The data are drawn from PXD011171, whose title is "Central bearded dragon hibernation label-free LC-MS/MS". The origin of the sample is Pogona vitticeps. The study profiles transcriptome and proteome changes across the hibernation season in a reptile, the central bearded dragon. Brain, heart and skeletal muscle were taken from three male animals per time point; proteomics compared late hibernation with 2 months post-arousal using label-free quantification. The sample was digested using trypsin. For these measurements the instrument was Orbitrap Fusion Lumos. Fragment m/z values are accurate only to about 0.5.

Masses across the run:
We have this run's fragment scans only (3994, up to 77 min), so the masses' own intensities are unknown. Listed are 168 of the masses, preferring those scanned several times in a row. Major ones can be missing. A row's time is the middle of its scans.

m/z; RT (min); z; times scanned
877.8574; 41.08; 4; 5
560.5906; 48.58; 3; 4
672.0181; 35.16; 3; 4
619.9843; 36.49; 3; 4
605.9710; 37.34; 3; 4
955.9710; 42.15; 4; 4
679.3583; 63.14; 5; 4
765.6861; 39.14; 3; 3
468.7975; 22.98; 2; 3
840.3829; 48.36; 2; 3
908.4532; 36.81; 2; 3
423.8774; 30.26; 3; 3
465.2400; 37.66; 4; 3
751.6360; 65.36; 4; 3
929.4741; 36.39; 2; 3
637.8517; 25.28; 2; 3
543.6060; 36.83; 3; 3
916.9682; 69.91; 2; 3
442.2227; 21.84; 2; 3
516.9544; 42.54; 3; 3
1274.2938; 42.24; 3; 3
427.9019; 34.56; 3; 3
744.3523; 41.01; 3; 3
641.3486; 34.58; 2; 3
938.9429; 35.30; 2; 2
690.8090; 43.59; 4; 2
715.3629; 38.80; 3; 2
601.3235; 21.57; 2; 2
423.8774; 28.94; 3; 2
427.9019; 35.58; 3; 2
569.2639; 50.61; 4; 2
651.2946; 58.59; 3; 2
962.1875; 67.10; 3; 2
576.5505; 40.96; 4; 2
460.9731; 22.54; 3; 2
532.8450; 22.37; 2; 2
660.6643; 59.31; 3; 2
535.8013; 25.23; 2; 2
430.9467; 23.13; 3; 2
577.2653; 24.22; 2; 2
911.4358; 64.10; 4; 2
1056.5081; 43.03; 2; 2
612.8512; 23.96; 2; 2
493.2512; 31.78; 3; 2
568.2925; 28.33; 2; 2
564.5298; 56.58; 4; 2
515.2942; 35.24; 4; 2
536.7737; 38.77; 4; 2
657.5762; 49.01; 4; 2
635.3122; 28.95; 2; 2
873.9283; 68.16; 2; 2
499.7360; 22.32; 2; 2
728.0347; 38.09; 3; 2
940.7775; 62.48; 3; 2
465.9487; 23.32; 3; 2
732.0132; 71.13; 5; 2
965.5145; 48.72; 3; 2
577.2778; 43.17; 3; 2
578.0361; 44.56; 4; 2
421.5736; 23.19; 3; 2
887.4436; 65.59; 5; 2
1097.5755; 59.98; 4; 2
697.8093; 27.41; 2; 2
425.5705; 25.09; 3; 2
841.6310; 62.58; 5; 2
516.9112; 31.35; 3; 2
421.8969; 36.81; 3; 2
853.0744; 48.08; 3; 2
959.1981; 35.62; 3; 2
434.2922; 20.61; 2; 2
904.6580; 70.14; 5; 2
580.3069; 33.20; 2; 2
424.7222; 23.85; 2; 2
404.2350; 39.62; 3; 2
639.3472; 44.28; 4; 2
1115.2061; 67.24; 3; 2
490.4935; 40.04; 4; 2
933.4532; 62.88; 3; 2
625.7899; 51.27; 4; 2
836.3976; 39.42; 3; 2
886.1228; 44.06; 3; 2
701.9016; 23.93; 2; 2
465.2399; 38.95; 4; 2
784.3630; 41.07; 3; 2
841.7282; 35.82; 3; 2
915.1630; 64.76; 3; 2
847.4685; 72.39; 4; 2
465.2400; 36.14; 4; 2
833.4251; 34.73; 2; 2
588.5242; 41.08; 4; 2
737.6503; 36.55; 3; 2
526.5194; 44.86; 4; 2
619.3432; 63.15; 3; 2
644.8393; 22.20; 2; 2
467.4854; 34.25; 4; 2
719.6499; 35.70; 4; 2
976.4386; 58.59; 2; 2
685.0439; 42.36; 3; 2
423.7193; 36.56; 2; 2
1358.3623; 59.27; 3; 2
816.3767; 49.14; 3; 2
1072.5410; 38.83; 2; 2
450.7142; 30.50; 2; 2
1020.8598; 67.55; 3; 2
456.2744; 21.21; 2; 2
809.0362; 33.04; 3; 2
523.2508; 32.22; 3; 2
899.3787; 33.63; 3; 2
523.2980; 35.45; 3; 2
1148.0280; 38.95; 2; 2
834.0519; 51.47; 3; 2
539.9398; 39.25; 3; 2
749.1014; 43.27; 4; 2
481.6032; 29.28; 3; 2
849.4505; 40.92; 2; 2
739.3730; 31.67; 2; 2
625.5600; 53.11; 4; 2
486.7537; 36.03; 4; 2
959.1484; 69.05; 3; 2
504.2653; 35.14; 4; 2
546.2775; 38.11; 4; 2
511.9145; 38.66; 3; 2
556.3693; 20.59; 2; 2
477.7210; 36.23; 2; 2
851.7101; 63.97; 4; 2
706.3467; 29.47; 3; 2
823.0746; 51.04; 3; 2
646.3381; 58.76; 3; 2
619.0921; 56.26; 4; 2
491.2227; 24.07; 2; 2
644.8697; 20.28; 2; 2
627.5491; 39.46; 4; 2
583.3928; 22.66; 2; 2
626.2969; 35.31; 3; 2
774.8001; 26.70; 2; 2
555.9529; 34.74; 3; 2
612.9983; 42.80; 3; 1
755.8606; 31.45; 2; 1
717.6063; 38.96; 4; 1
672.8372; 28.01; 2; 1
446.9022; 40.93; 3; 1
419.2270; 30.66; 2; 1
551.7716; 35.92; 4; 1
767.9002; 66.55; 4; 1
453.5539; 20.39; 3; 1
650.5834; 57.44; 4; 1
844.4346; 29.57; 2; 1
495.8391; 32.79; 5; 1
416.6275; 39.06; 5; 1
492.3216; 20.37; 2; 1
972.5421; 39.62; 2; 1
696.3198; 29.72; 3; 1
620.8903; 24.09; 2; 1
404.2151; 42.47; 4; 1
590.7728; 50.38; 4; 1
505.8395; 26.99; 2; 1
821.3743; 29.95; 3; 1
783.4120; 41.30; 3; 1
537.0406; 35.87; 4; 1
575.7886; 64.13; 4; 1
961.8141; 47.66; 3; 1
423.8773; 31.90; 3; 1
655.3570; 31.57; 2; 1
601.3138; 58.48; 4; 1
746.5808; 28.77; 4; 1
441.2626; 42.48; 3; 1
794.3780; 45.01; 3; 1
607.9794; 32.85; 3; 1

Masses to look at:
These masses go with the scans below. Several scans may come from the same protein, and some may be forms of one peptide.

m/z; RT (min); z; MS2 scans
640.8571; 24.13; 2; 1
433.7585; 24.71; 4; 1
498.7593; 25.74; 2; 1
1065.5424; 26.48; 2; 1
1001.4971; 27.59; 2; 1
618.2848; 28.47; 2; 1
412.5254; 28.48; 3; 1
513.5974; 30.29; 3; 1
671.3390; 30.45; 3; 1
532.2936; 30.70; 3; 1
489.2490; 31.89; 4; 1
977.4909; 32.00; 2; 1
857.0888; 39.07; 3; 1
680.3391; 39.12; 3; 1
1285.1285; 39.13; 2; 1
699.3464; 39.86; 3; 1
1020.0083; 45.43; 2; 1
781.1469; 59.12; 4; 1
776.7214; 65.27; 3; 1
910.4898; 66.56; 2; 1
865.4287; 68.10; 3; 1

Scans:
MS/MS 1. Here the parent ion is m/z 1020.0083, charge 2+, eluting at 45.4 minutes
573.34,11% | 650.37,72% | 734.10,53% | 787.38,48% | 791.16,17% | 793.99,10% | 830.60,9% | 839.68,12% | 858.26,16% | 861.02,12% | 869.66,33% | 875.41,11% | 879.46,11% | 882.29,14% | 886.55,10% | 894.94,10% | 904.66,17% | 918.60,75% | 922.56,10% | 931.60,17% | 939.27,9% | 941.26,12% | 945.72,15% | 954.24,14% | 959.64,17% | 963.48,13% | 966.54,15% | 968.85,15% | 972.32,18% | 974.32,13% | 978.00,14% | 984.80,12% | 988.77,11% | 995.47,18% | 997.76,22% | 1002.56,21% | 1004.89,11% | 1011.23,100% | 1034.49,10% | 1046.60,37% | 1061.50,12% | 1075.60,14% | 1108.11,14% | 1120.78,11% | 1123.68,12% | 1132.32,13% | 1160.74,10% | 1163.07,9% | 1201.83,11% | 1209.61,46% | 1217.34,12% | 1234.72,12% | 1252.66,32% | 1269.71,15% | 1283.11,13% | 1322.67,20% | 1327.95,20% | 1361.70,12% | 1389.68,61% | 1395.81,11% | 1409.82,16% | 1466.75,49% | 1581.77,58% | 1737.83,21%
Annotation: 573.34 b6, 650.37 y5, 734.10 y12++, 787.38 y6, 830.60 b9, 869.66 y15++, 918.60 y7, 1011.23 parent-H2O++, 1046.60 y8, 1209.61 y9, 1234.72 b12-H2O, 1252.66 b12, 1322.67 y10, 1361.70 a13, 1389.68 b13, 1409.82 y11, 1466.75 y12, 1581.77 y13, 1737.83 y15
Best candidate: TTVGVDGSLYKMHPQYSR (high, 99%)
Source protein: hexokinase (LOC110086784, A0A6J0UWE8)

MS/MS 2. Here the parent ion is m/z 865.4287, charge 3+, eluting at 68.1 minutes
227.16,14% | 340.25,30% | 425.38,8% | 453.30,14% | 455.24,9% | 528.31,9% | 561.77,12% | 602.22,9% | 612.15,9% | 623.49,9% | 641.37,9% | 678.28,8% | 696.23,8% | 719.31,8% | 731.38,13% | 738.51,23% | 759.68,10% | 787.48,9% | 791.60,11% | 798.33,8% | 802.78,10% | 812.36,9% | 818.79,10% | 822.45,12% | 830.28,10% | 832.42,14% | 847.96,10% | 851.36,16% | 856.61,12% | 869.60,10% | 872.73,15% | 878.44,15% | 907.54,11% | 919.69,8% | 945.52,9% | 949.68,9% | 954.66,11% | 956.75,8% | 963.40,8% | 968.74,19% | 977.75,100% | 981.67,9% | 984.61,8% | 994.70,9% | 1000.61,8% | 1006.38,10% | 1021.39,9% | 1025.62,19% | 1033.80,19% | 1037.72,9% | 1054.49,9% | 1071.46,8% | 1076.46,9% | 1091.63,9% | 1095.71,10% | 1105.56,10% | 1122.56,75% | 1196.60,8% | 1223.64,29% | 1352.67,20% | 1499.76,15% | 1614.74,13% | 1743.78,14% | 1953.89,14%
Annotation: 528.31 b5, 561.77 y9++, 641.37 b6, 678.28 y5, 738.51 b7, 802.78 y20+++, 851.36 b8, 872.73 y14++, 878.44 y7, 977.75 y16++, 1025.62 y8 or y17-NH3++, 1105.56 y9-NH3, 1122.56 y9, 1223.64 y10, 1352.67 y11, 1499.76 y12, 1614.74 y13, 1743.78 y14, 1953.89 y16
Best candidate: TSPELIPIEDFETPFSLMDEKR (high, 99%)
Source protein: Large ribosomal subunit protein mL40 (MRPL40, A0A6J0USG4)

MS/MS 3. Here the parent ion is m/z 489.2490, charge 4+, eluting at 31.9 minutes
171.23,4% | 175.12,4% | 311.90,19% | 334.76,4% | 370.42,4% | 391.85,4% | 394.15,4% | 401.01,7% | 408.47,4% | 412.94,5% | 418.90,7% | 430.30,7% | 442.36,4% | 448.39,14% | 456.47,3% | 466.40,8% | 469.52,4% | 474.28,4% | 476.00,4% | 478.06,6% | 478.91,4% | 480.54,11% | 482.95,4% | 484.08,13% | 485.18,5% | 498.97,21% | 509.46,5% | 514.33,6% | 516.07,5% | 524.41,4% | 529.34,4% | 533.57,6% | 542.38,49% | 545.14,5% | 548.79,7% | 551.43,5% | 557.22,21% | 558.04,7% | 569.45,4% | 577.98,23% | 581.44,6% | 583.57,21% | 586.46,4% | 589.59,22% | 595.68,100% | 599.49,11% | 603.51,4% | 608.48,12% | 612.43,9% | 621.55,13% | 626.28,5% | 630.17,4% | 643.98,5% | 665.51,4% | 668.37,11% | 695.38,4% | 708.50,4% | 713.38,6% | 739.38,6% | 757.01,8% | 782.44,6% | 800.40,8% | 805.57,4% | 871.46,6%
Annotation: 171.23 b2, 175.12 y1, 311.90 y4++, 448.39 y7++, 498.97 y8++ or y14-H2O+++, 542.38 y9++, 577.98 y10++, 595.68 y16+++, 612.43 y11-H2O++, 621.55 y11++, 626.28 b6, 695.38 b7-H2O, 708.50 y13++, 713.38 b7, 757.01 y14++, 800.40 b8, 871.46 b9
Best candidate: GLDRPSSSASTASDYRKR (high, 99%)
Source protein: Sorbin and SH3 domain-containing protein 2 isoform X3 (SORBS2, A0ABM5GIN2)

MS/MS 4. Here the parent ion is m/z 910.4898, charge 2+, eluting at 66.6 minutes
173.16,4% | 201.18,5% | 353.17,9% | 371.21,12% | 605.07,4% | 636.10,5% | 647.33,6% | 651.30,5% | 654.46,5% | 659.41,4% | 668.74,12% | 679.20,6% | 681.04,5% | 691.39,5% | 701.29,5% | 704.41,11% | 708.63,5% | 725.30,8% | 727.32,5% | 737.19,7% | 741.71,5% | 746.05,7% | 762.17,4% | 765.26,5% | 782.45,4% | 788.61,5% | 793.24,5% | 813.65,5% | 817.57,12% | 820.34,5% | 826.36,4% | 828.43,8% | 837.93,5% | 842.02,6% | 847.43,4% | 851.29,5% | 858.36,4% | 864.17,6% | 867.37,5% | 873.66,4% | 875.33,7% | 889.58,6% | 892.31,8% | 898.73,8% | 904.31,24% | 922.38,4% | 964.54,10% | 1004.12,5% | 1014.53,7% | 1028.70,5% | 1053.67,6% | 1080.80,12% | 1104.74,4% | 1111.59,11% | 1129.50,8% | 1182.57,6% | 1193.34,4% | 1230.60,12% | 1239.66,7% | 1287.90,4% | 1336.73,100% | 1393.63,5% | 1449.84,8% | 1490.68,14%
Annotation: 353.17 b3-H2O, 371.21 b3, 647.33 y7, 668.74 y14++, 691.39 b7-H2O, 704.41 y8, 817.57 y9, 828.43 a8, 964.54 y10, 1111.59 y11, 1182.57 y12, 1239.66 y13, 1336.73 y14, 1449.84 y15
Best candidate: EIQLPGAFFLGAGAVSSR (high, 99%)
Source protein: Ester hydrolase C11orf54 homolog (C3H11orf54, A0A6J0VHF1)

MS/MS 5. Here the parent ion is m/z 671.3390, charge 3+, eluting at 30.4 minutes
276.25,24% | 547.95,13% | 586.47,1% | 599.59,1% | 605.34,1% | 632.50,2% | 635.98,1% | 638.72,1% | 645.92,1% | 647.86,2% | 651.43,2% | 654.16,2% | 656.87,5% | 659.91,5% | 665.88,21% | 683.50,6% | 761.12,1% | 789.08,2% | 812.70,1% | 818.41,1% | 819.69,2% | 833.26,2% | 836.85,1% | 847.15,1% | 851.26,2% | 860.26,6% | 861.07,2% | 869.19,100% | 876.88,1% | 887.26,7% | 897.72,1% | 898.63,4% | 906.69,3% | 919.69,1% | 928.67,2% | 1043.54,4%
Annotation: 276.25 y2, 547.95 y14+++, 869.19 b16++
Best candidate: AQGDQHVNRTSLGRTDTR (fairly high, 90%)
Source protein: Sorbin and SH3 domain-containing protein 2 isoform X3 (SORBS2, A0ABM5GIN2)

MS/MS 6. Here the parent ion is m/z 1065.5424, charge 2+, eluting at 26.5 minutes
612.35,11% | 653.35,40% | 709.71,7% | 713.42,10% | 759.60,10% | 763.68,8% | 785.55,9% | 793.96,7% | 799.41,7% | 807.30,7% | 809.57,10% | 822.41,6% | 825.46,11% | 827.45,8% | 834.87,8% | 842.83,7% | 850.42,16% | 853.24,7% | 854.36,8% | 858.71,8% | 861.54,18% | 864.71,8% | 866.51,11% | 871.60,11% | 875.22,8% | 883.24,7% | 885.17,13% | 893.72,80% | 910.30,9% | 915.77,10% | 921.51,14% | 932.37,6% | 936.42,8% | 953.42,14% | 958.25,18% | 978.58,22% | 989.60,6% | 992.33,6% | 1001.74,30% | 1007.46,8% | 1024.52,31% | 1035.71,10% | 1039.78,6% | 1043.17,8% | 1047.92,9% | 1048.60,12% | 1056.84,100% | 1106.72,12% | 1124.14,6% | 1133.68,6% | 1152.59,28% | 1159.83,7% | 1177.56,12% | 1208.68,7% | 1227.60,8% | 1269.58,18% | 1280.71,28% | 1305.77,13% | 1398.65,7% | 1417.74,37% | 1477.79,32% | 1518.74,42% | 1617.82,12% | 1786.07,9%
Annotation: 612.35 b6, 653.35 y5, 713.42 b7, 809.57 y14++, 822.41 a8, 825.46 y7, 850.42 b8, 893.72 y16++, 921.51 b17++, 936.42 y8-NH3, 953.42 y8, 958.25 y17++, 978.58 b9, 1001.74 y18++, 1007.46 y9-NH3, 1024.52 y9, 1056.84 parent-H2O++, 1106.72 b10, 1152.59 y10, 1177.56 b11, 1280.71 y11, 1305.77 b12, 1417.74 y12, 1477.79 b14, 1518.74 y13, 1617.82 y14, 1786.07 y16
Best candidate: KSEPAVTHQKAQGDQHVNR (high, 99%)
Source protein: Sorbin and SH3 domain-containing protein 2 isoform X3 (SORBS2, A0ABM5GIN2)

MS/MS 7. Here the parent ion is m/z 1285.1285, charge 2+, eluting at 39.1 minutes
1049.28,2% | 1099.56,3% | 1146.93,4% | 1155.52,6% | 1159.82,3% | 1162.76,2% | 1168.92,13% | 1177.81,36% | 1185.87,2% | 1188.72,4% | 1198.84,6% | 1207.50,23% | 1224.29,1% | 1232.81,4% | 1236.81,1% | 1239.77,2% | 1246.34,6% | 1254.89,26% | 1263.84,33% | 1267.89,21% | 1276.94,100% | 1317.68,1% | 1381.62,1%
Annotation: 1188.72 y12
Best candidate: TDTRGTYSTLREPVTSSSPSSPSR (low, 60%)
Source protein: Sorbin and SH3 domain-containing protein 2 isoform X3 (SORBS2, A0ABM5GIN2), if the peptide is right

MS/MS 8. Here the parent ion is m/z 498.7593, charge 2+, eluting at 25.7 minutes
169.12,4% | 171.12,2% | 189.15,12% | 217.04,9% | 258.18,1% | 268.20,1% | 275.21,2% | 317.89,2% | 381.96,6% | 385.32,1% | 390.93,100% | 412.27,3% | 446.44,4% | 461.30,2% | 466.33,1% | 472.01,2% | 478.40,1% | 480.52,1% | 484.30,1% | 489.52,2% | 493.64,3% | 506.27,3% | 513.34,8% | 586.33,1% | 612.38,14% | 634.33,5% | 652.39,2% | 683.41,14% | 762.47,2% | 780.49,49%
Annotation: 189.15 a2, 217.04 b2, 275.21 y2, 381.96 y7-H2O++, 390.93 y7++, 412.27 y3, 446.44 y8-H2O++, 484.30 b5, 513.34 y4, 612.38 y5, 683.41 y6, 780.49 y7
Best candidate: SEPAVTHQK (high, 99%)
Source protein: Sorbin and SH3 domain-containing protein 2 isoform X3 (SORBS2, A0ABM5GIN2)

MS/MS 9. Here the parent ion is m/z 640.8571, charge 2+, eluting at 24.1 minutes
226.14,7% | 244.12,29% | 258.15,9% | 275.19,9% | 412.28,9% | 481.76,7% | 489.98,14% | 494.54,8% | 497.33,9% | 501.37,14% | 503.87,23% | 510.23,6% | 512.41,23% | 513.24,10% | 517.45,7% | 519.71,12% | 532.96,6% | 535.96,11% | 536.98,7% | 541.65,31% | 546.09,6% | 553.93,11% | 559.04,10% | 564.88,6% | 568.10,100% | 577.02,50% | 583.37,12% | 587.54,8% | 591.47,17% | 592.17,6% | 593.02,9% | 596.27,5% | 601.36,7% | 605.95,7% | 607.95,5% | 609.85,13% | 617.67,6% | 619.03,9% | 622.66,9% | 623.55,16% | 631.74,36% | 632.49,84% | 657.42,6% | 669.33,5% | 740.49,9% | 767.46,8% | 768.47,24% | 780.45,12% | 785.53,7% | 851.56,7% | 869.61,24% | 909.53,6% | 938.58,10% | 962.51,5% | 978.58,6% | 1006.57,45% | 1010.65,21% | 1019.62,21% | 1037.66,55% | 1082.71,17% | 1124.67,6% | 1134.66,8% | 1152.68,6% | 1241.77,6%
Compared with scan 8, this peptide measures about 284.20 Da heavier. Recurring here: scan 8's y2, y3 and y7. Shifted by that mass: that scan's b2 to 501.37 (b4 here), b5 to 768.47 (b7 here).
Annotation: 258.15 y2-NH3, 275.19 y2, 412.28 y3, 489.98 y9-H2O++, 501.37 b4, 503.87 b9++, 553.93 y10-H2O++, 568.10 b10++, 631.74 parent-H2O++, 669.33 b6, 740.49 a7, 768.47 b7, 780.45 y7, 851.56 b8-H2O, 869.61 b8, 909.53 y8, 1006.57 b9, 1124.67 y10, 1134.66 b10
Best candidate: RKSEPAVTHQK (high, 99%)
Source protein: Sorbin and SH3 domain-containing protein 2 isoform X3 (SORBS2, A0ABM5GIN2)

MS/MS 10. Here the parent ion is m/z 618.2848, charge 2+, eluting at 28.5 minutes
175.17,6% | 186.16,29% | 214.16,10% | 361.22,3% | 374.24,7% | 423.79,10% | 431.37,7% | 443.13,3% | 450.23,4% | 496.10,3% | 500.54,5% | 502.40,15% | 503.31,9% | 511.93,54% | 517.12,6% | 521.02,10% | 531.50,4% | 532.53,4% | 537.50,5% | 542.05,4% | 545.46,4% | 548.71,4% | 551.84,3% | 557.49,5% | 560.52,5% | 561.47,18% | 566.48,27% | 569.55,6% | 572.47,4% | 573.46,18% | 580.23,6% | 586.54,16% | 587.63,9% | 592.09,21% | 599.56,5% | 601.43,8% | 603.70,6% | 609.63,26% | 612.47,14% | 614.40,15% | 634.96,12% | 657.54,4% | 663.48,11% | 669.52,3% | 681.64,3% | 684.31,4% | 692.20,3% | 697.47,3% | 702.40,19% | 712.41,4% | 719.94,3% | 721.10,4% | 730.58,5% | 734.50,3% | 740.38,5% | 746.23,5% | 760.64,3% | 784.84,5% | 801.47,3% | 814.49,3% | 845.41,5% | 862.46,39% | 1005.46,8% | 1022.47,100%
Annotation: 175.17 y1, 186.16 a2, 214.16 b2, 374.24 b3, 431.37 y3, 502.40 y4, 511.93 y8++, 561.47 y9++, 573.46 y5, 609.63 parent-H2O++, 702.40 y6, 845.41 y7-NH3, 862.46 y7, 1005.46 y8-NH3, 1022.47 y8
Best candidate: NVC[+57.0215]C[+57.0215]EAAQKR (high, 99%)
Source protein: Ribulose-phosphate 3-epimerase (RPE, A0A6J0SNA4)

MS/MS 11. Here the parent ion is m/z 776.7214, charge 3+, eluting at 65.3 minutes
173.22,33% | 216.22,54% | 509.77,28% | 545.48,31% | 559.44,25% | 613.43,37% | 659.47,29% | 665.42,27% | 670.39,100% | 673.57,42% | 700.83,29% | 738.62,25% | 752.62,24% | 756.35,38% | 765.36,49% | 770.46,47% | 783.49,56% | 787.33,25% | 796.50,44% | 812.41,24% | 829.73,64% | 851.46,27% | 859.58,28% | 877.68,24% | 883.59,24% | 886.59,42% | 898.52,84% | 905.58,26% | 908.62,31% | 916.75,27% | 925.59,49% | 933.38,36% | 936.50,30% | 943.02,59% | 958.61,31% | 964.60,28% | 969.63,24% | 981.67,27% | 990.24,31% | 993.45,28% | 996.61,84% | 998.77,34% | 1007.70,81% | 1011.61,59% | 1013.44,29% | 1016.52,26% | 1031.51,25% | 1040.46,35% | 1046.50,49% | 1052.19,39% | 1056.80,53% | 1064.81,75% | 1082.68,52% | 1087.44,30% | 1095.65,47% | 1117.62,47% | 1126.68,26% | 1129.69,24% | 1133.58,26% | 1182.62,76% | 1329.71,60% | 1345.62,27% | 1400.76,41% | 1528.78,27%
Annotation: 173.22 a2, 613.43 y5, 659.47 b13++, 670.39 y6, 783.49 y7, 877.68 y16-H2O++, 886.59 y16++, 898.52 y8, 958.61 y18++, 1011.61 y9, 1064.81 y20++, 1082.68 y10, 1133.58 b11, 1528.78 b15-NH3
Best candidate: SIPDGSEKGDFIALDLGGSFFR (fairly high, 90%)
Source protein: hexokinase (LOC110086784, A0A6J0UWE8)

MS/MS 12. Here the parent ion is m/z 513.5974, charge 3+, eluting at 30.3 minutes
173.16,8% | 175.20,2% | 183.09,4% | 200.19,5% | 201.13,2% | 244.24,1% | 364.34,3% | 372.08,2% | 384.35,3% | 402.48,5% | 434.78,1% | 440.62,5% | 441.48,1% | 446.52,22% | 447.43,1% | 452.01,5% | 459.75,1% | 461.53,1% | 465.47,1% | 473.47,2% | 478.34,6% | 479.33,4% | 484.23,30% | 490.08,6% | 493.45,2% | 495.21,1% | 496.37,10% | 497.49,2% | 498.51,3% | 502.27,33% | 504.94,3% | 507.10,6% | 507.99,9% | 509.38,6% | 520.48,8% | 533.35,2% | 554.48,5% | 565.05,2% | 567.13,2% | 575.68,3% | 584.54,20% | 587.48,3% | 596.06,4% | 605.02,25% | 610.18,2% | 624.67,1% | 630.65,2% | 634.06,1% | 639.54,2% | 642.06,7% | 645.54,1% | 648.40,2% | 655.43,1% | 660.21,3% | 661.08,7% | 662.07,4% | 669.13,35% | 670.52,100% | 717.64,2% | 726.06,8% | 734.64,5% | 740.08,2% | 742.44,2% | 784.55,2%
Annotation: 175.20 y1, 183.09 b2-NH3, 200.19 b2, 402.48 y7++, 452.01 y8++, 507.99 parent-H2O+++, 520.48 y9++, 554.48 b10++, 584.54 y10++, 642.06 y11++, 670.52 y12++, 734.64 y13++
Best candidate: AQGDQHVNRTSLGR (high, 99%)
Source protein: Sorbin and SH3 domain-containing protein 2 isoform X3 (SORBS2, A0ABM5GIN2)

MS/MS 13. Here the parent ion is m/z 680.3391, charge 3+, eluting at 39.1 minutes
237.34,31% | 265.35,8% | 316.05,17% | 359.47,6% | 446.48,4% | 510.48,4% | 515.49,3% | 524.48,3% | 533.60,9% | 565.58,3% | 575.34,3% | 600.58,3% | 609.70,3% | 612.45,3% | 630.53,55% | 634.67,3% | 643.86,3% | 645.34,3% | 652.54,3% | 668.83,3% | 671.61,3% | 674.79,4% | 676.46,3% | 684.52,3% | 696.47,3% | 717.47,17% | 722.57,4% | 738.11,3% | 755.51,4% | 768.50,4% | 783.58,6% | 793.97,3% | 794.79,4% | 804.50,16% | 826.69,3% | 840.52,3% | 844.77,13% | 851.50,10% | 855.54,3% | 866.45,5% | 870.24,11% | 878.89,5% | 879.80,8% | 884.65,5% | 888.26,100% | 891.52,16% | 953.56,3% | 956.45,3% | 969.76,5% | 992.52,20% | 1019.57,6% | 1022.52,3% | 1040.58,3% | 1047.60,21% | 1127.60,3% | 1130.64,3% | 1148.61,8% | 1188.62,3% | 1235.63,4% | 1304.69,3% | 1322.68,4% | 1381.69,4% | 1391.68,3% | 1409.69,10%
Annotation: 237.34 a2, 265.35 b2, 316.05 y6++, 524.48 b9++, 533.60 y5, 612.45 y6-H2O, 630.53 y6, 717.47 y7, 722.57 b6, 793.97 y15++, 804.50 y8, 844.77 y16++, 851.50 b7, 888.26 y17++, 891.52 y9, 969.76 y18++, 992.52 y10, 1047.60 b9, 1130.64 b10-H2O, 1148.61 b10, 1188.62 y12, 1235.63 b11, 1322.68 b12, 1409.69 b13
Best candidate: TYSTLREPVTSSSPSSPSR (high, 99%)
Source protein: Sorbin and SH3 domain-containing protein 2 isoform X3 (SORBS2, A0ABM5GIN2)

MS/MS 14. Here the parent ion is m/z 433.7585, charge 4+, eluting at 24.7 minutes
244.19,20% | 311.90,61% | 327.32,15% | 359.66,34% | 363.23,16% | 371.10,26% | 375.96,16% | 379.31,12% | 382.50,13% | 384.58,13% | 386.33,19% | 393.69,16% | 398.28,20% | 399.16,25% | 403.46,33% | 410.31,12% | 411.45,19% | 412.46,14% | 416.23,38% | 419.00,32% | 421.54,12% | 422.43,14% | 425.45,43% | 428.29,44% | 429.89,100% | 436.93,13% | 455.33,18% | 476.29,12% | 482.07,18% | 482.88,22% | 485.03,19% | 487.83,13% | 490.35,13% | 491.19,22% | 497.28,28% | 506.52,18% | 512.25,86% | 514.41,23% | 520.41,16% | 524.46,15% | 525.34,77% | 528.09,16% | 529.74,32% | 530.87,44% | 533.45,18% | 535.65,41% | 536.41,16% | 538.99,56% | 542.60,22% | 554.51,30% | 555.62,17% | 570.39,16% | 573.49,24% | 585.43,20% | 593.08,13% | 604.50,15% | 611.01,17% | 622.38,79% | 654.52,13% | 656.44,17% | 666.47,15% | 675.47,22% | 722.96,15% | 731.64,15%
Annotation: 244.19 y2, 311.90 y6++, 359.66 y10+++, 399.16 b4, 403.46 b11+++, 428.29 y4, 490.35 y9++, 525.34 y5, 530.87 y14+++, 538.99 y10++, 554.51 y15+++, 622.38 y6, 656.44 b6, 731.64 y13++
Best candidate: AAKQEKPTKKPPPSPK (high, 99%)
Source protein: Triadin (TRDN, A0ABM5G6J2)

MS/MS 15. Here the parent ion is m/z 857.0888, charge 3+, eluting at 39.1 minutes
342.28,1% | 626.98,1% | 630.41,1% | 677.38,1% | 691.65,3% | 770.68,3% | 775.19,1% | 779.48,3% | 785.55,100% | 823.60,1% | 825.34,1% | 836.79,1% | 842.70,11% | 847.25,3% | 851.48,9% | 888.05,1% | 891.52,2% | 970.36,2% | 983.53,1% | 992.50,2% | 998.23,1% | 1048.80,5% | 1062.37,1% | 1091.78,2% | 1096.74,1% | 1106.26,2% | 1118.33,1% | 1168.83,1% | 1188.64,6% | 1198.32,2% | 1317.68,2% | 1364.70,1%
Annotation: 691.65 b12++, 785.55 y22+++ or y15-NH3++, 851.48 parent-H2O+++, 983.53 b9, 1048.80 y20++, 1106.26 b21++, 1188.64 y12, 1317.68 y13
Best candidate: TDTRGTYSTLREPVTSSSPSSPSR (high, 99%)
Source protein: Sorbin and SH3 domain-containing protein 2 isoform X3 (SORBS2, A0ABM5GIN2)

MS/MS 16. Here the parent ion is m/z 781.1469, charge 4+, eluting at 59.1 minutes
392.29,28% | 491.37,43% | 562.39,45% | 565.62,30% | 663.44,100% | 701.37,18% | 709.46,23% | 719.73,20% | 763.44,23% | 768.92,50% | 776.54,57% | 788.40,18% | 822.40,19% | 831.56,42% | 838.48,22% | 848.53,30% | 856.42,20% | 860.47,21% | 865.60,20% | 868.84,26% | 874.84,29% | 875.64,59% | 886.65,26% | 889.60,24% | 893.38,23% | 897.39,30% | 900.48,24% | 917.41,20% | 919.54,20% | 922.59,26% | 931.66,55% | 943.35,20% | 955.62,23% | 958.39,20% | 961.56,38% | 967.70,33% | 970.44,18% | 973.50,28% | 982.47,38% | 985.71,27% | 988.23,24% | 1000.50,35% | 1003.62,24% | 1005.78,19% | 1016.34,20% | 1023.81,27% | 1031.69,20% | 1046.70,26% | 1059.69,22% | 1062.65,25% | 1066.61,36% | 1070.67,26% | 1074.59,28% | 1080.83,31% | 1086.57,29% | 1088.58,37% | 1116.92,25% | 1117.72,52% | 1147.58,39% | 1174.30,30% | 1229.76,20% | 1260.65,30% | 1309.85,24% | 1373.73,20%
Annotation: 392.29 y3, 491.37 y4, 562.39 y5, 663.44 y6, 709.46 y15++, 776.54 y7, 831.56 y17++, 889.60 y8, 922.59 y19-H2O++, 931.66 y19++, 988.23 y20++, 1000.50 b9, 1031.69 y10, 1070.67 y11-H2O, 1088.58 y11, 1147.58 b10, 1260.65 b11, 1373.73 b12
Best candidate: DLAPKC[+57.0215]DVTFLLSEDGSGKGAALITAVGC[+57.0215]R (fairly high, 90%)
Source protein: hexokinase (LOC110086784, A0A6J0UWE8)

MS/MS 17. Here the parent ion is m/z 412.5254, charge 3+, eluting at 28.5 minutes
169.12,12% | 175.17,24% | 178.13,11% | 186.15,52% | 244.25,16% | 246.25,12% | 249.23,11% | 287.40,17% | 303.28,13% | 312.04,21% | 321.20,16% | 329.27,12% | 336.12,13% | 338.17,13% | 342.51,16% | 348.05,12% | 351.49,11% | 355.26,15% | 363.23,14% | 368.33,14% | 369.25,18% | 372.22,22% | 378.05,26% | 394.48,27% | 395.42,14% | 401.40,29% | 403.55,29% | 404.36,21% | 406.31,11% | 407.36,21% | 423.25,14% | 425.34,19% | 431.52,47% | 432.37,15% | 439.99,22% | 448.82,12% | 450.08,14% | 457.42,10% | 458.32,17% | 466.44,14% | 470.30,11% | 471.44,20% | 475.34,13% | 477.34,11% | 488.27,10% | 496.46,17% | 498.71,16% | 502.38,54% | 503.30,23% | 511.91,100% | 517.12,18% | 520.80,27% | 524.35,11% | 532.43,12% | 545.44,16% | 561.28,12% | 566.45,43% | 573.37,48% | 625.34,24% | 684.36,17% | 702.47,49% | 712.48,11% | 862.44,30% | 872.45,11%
Same neutral mass as scan 10, at another charge and at about the same time. Shared peaks include scan 10's y1, y4, y5, y6, y7, y8++ and y9++.
Annotation: 175.17 y1, 186.15 a2, 287.40 y5++, 303.28 y2, 431.52 y3 or y7++, 502.38 y4, 503.30 y4 13C, 511.91 y8++, 561.28 y9++, 573.37 y5, 702.47 y6, 862.44 y7
Best candidate: NVC[+57.0215]C[+57.0215]EAAQKR (high, 99%)
Source protein: Ribulose-phosphate 3-epimerase (RPE, A0A6J0SNA4)

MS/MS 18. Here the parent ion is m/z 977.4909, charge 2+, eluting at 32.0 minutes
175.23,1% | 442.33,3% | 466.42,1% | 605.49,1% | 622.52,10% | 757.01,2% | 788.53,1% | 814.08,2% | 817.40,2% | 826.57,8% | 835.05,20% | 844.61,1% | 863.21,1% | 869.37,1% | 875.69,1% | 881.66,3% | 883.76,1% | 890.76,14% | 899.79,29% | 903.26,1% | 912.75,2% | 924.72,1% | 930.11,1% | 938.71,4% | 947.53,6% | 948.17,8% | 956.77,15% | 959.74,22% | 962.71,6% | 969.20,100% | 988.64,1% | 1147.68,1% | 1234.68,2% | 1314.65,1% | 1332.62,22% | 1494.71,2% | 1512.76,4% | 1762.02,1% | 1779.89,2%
Annotation: 175.23 y1, 622.52 y4, 817.40 b16-H2O++, 835.05 y15++, 881.66 b17-H2O++, 890.76 b17++, 1314.65 b14-H2O, 1332.62 b14, 1494.71 y14-H2O, 1512.76 y14, 1779.89 b17
Best candidate: GLDRPSSSASTASDYRKR (fairly high, 90%)
Source protein: Sorbin and SH3 domain-containing protein 2 isoform X3 (SORBS2, A0ABM5GIN2)

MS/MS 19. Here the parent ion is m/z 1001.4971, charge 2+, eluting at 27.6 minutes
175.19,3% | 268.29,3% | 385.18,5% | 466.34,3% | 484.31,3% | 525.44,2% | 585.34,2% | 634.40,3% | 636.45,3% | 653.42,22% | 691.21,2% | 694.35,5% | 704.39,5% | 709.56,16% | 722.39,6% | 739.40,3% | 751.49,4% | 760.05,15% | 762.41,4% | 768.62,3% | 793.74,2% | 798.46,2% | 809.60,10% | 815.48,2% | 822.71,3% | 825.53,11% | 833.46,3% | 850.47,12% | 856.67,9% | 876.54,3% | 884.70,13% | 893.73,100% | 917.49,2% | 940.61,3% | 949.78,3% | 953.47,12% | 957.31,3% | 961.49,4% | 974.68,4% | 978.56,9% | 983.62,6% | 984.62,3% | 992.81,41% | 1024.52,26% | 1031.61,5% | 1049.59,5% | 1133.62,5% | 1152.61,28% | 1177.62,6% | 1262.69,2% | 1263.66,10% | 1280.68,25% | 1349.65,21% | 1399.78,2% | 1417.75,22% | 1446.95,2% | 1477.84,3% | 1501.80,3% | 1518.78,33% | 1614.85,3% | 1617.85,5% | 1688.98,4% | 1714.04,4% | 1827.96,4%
Against scan 6, this peptide measures about 128.09 Da lighter. The peaks in common include scan 6's y9, y10, y11, y12, y13, y14, y14++ and y16++. Moved by the same mass: scan 6's b6 to 484.31 (b5 here), b7 to 585.34 (b6 here), b8 to 722.39 (b7 here), b9 to 850.47 (b8 here), b10 to 978.56 (b9 here).
Annotation: 175.19 y1, 385.18 b4, 466.34 b5-H2O, 484.31 b5, 585.34 b6, 636.45 y5-NH3, 653.42 y5, 694.35 a7, 704.39 b7-H2O, 709.56 y12++, 722.39 b7, 739.40 b14++, 760.05 y13++, 809.60 y14++, 825.53 y7, 833.46 b8-NH3, 850.47 b8, 884.70 y16-H2O++, 893.73 y16++, 953.47 y8, 961.49 b9-NH3, 978.56 b9, 992.81 parent-H2O++, 1024.52 y9, 1031.61 b10-H2O, 1049.59 b10, 1152.61 y10, 1177.62 b11, 1262.69 y11-H2O, 1263.66 y11-NH3, 1280.68 y11, 1349.65 b13, 1399.78 y12-H2O, 1417.75 y12, 1477.84 b14, 1501.80 y13-NH3, 1518.78 y13, 1614.85 b15, 1617.85 y14, 1688.98 y15, 1827.96 b17
Best candidate: SEPAVTHQKAQGDQHVNR (high, 99%)
Source protein: Sorbin and SH3 domain-containing protein 2 isoform X3 (SORBS2, A0ABM5GIN2)

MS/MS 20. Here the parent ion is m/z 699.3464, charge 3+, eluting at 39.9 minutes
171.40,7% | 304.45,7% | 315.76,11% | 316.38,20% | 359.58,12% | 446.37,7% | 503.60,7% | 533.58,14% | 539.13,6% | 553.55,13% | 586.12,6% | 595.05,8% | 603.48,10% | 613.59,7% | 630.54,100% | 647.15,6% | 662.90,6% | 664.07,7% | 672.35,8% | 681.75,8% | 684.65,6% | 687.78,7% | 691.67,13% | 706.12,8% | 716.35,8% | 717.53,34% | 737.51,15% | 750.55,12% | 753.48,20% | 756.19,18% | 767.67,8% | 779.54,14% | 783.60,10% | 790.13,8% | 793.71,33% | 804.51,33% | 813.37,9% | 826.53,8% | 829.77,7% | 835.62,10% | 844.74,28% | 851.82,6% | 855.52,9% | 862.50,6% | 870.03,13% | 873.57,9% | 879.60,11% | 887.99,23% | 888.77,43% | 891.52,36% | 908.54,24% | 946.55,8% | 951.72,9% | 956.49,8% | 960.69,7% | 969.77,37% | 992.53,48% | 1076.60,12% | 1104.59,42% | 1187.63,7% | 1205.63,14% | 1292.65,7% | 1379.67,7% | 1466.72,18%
Relative to scan 13, this peptide measures about 57.02 Da heavier. The peaks in common include that scan's y7, y8, y9, y10, y15++, y16++, y17++ and y18++. Moved by the same mass: that scan's b6 to 779.54 (b7 here), b7 to 908.54 (b8 here), b9 to 1104.59 (b10 here), b10 to 1205.63 (b11 here), b11 to 1292.65 (b12 here).
Annotation: 315.76 y6++, 359.58 y7++ or y3, 446.37 y4, 503.60 b9++, 533.58 y5, 586.12 y12-H2O++, 603.48 b11++, 630.54 y6, 717.53 y7, 737.51 y14++, 779.54 b7, 793.71 y15++, 804.51 y8, 835.62 y16-H2O++, 844.74 y16++, 873.57 y9-H2O, 887.99 y17++, 891.52 y9, 908.54 b8, 960.69 y18-H2O++, 969.77 y18++, 992.53 y10, 1104.59 b10, 1187.63 b11-H2O, 1205.63 b11, 1292.65 b12, 1379.67 b13, 1466.72 b14
Best candidate: GTYSTLREPVTSSSPSSPSR (high, 99%)
Source protein: Sorbin and SH3 domain-containing protein 2 isoform X3 (SORBS2, A0ABM5GIN2)

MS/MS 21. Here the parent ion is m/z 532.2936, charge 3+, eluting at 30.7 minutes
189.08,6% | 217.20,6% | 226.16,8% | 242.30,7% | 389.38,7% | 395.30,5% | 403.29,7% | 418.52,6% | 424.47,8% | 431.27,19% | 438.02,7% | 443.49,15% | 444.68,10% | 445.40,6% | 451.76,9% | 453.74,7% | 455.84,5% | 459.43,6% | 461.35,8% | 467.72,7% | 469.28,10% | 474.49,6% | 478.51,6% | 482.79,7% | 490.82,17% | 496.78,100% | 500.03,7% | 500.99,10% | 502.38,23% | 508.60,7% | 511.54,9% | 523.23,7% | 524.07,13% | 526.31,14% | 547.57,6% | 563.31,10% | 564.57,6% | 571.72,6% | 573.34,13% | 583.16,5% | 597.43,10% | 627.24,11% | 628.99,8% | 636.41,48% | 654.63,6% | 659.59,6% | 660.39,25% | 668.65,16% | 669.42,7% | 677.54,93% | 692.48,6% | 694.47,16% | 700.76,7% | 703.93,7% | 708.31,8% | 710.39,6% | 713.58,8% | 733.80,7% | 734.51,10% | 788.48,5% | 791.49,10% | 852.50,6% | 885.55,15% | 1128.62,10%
Annotation: 242.30 b2, 431.27 y5, 443.49 y10++, 502.38 y6, 526.31 parent-H2O+++, 547.57 b10++, 573.34 y7, 628.99 y13++, 660.39 y8, 677.54 y14++, 692.48 b6-H2O, 710.39 b6, 788.48 y9, 885.55 y10, 1128.62 y12
Best candidate: KLPKNEPQSAAGAAGR (high, 99%)
Source protein: Ras-related protein Rab-5C (RAB5C, A0A6J0SXY1)

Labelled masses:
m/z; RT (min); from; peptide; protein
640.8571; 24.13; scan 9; RKSEPAVTHQK; SORBS2
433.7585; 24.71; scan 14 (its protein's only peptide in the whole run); AAKQEKPTKKPPPSPK; TRDN (rests on one peptide)
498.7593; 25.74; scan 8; SEPAVTHQK; SORBS2
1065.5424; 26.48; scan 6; KSEPAVTHQKAQGDQHVNR; SORBS2
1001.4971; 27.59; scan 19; SEPAVTHQKAQGDQHVNR; SORBS2
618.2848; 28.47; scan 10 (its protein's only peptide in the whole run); NVC[+57.0215]C[+57.0215]EAAQKR; RPE (rests on one peptide)
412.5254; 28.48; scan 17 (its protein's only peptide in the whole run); NVC[+57.0215]C[+57.0215]EAAQKR; RPE (rests on one peptide)
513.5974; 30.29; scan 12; AQGDQHVNRTSLGR; SORBS2
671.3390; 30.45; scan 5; AQGDQHVNRTSLGRTDTR; SORBS2
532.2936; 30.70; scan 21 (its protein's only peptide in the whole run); KLPKNEPQSAAGAAGR; RAB5C (rests on one peptide)
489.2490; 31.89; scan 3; GLDRPSSSASTASDYRKR; SORBS2
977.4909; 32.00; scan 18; GLDRPSSSASTASDYRKR; SORBS2
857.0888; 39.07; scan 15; TDTRGTYSTLREPVTSSSPSSPSR; SORBS2
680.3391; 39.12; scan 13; TYSTLREPVTSSSPSSPSR; SORBS2
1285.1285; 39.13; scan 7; TDTRGTYSTLREPVTSSSPSSPSR (uncertain); SORBS2, if the peptide is right
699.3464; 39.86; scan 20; GTYSTLREPVTSSSPSSPSR; SORBS2
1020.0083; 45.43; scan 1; TTVGVDGSLYKMHPQYSR; hexokinase (A0A6J0UWE8)
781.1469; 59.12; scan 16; DLAPKC[+57.0215]DVTFLLSEDGSGKGAALITAVGC[+57.0215]R; hexokinase (A0A6J0UWE8)
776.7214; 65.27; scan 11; SIPDGSEKGDFIALDLGGSFFR; hexokinase (A0A6J0UWE8)
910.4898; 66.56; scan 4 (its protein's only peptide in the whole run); EIQLPGAFFLGAGAVSSR; C3H11orf54 (rests on one peptide)
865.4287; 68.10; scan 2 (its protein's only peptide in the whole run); TSPELIPIEDFETPFSLMDEKR; MRPL40 (rests on one peptide)

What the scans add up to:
- Scans 1, 11 and 16: 3 peptides of hexokinase (LOC110086784, A0A6J0UWE8). These scans cover residues 70-91, 408-425 and 881-910 of its 918 residues.
- Scans 3, 5, 6, 8, 9, 12, 13, 15, 18, 19 and 20: 10 peptides of Sorbin and SH3 domain-containing protein 2 isoform X3 (SORBS2, A0ABM5GIN2). These scans cover residues 338-404 of its 1501 residues. Scan 7 may belong here too.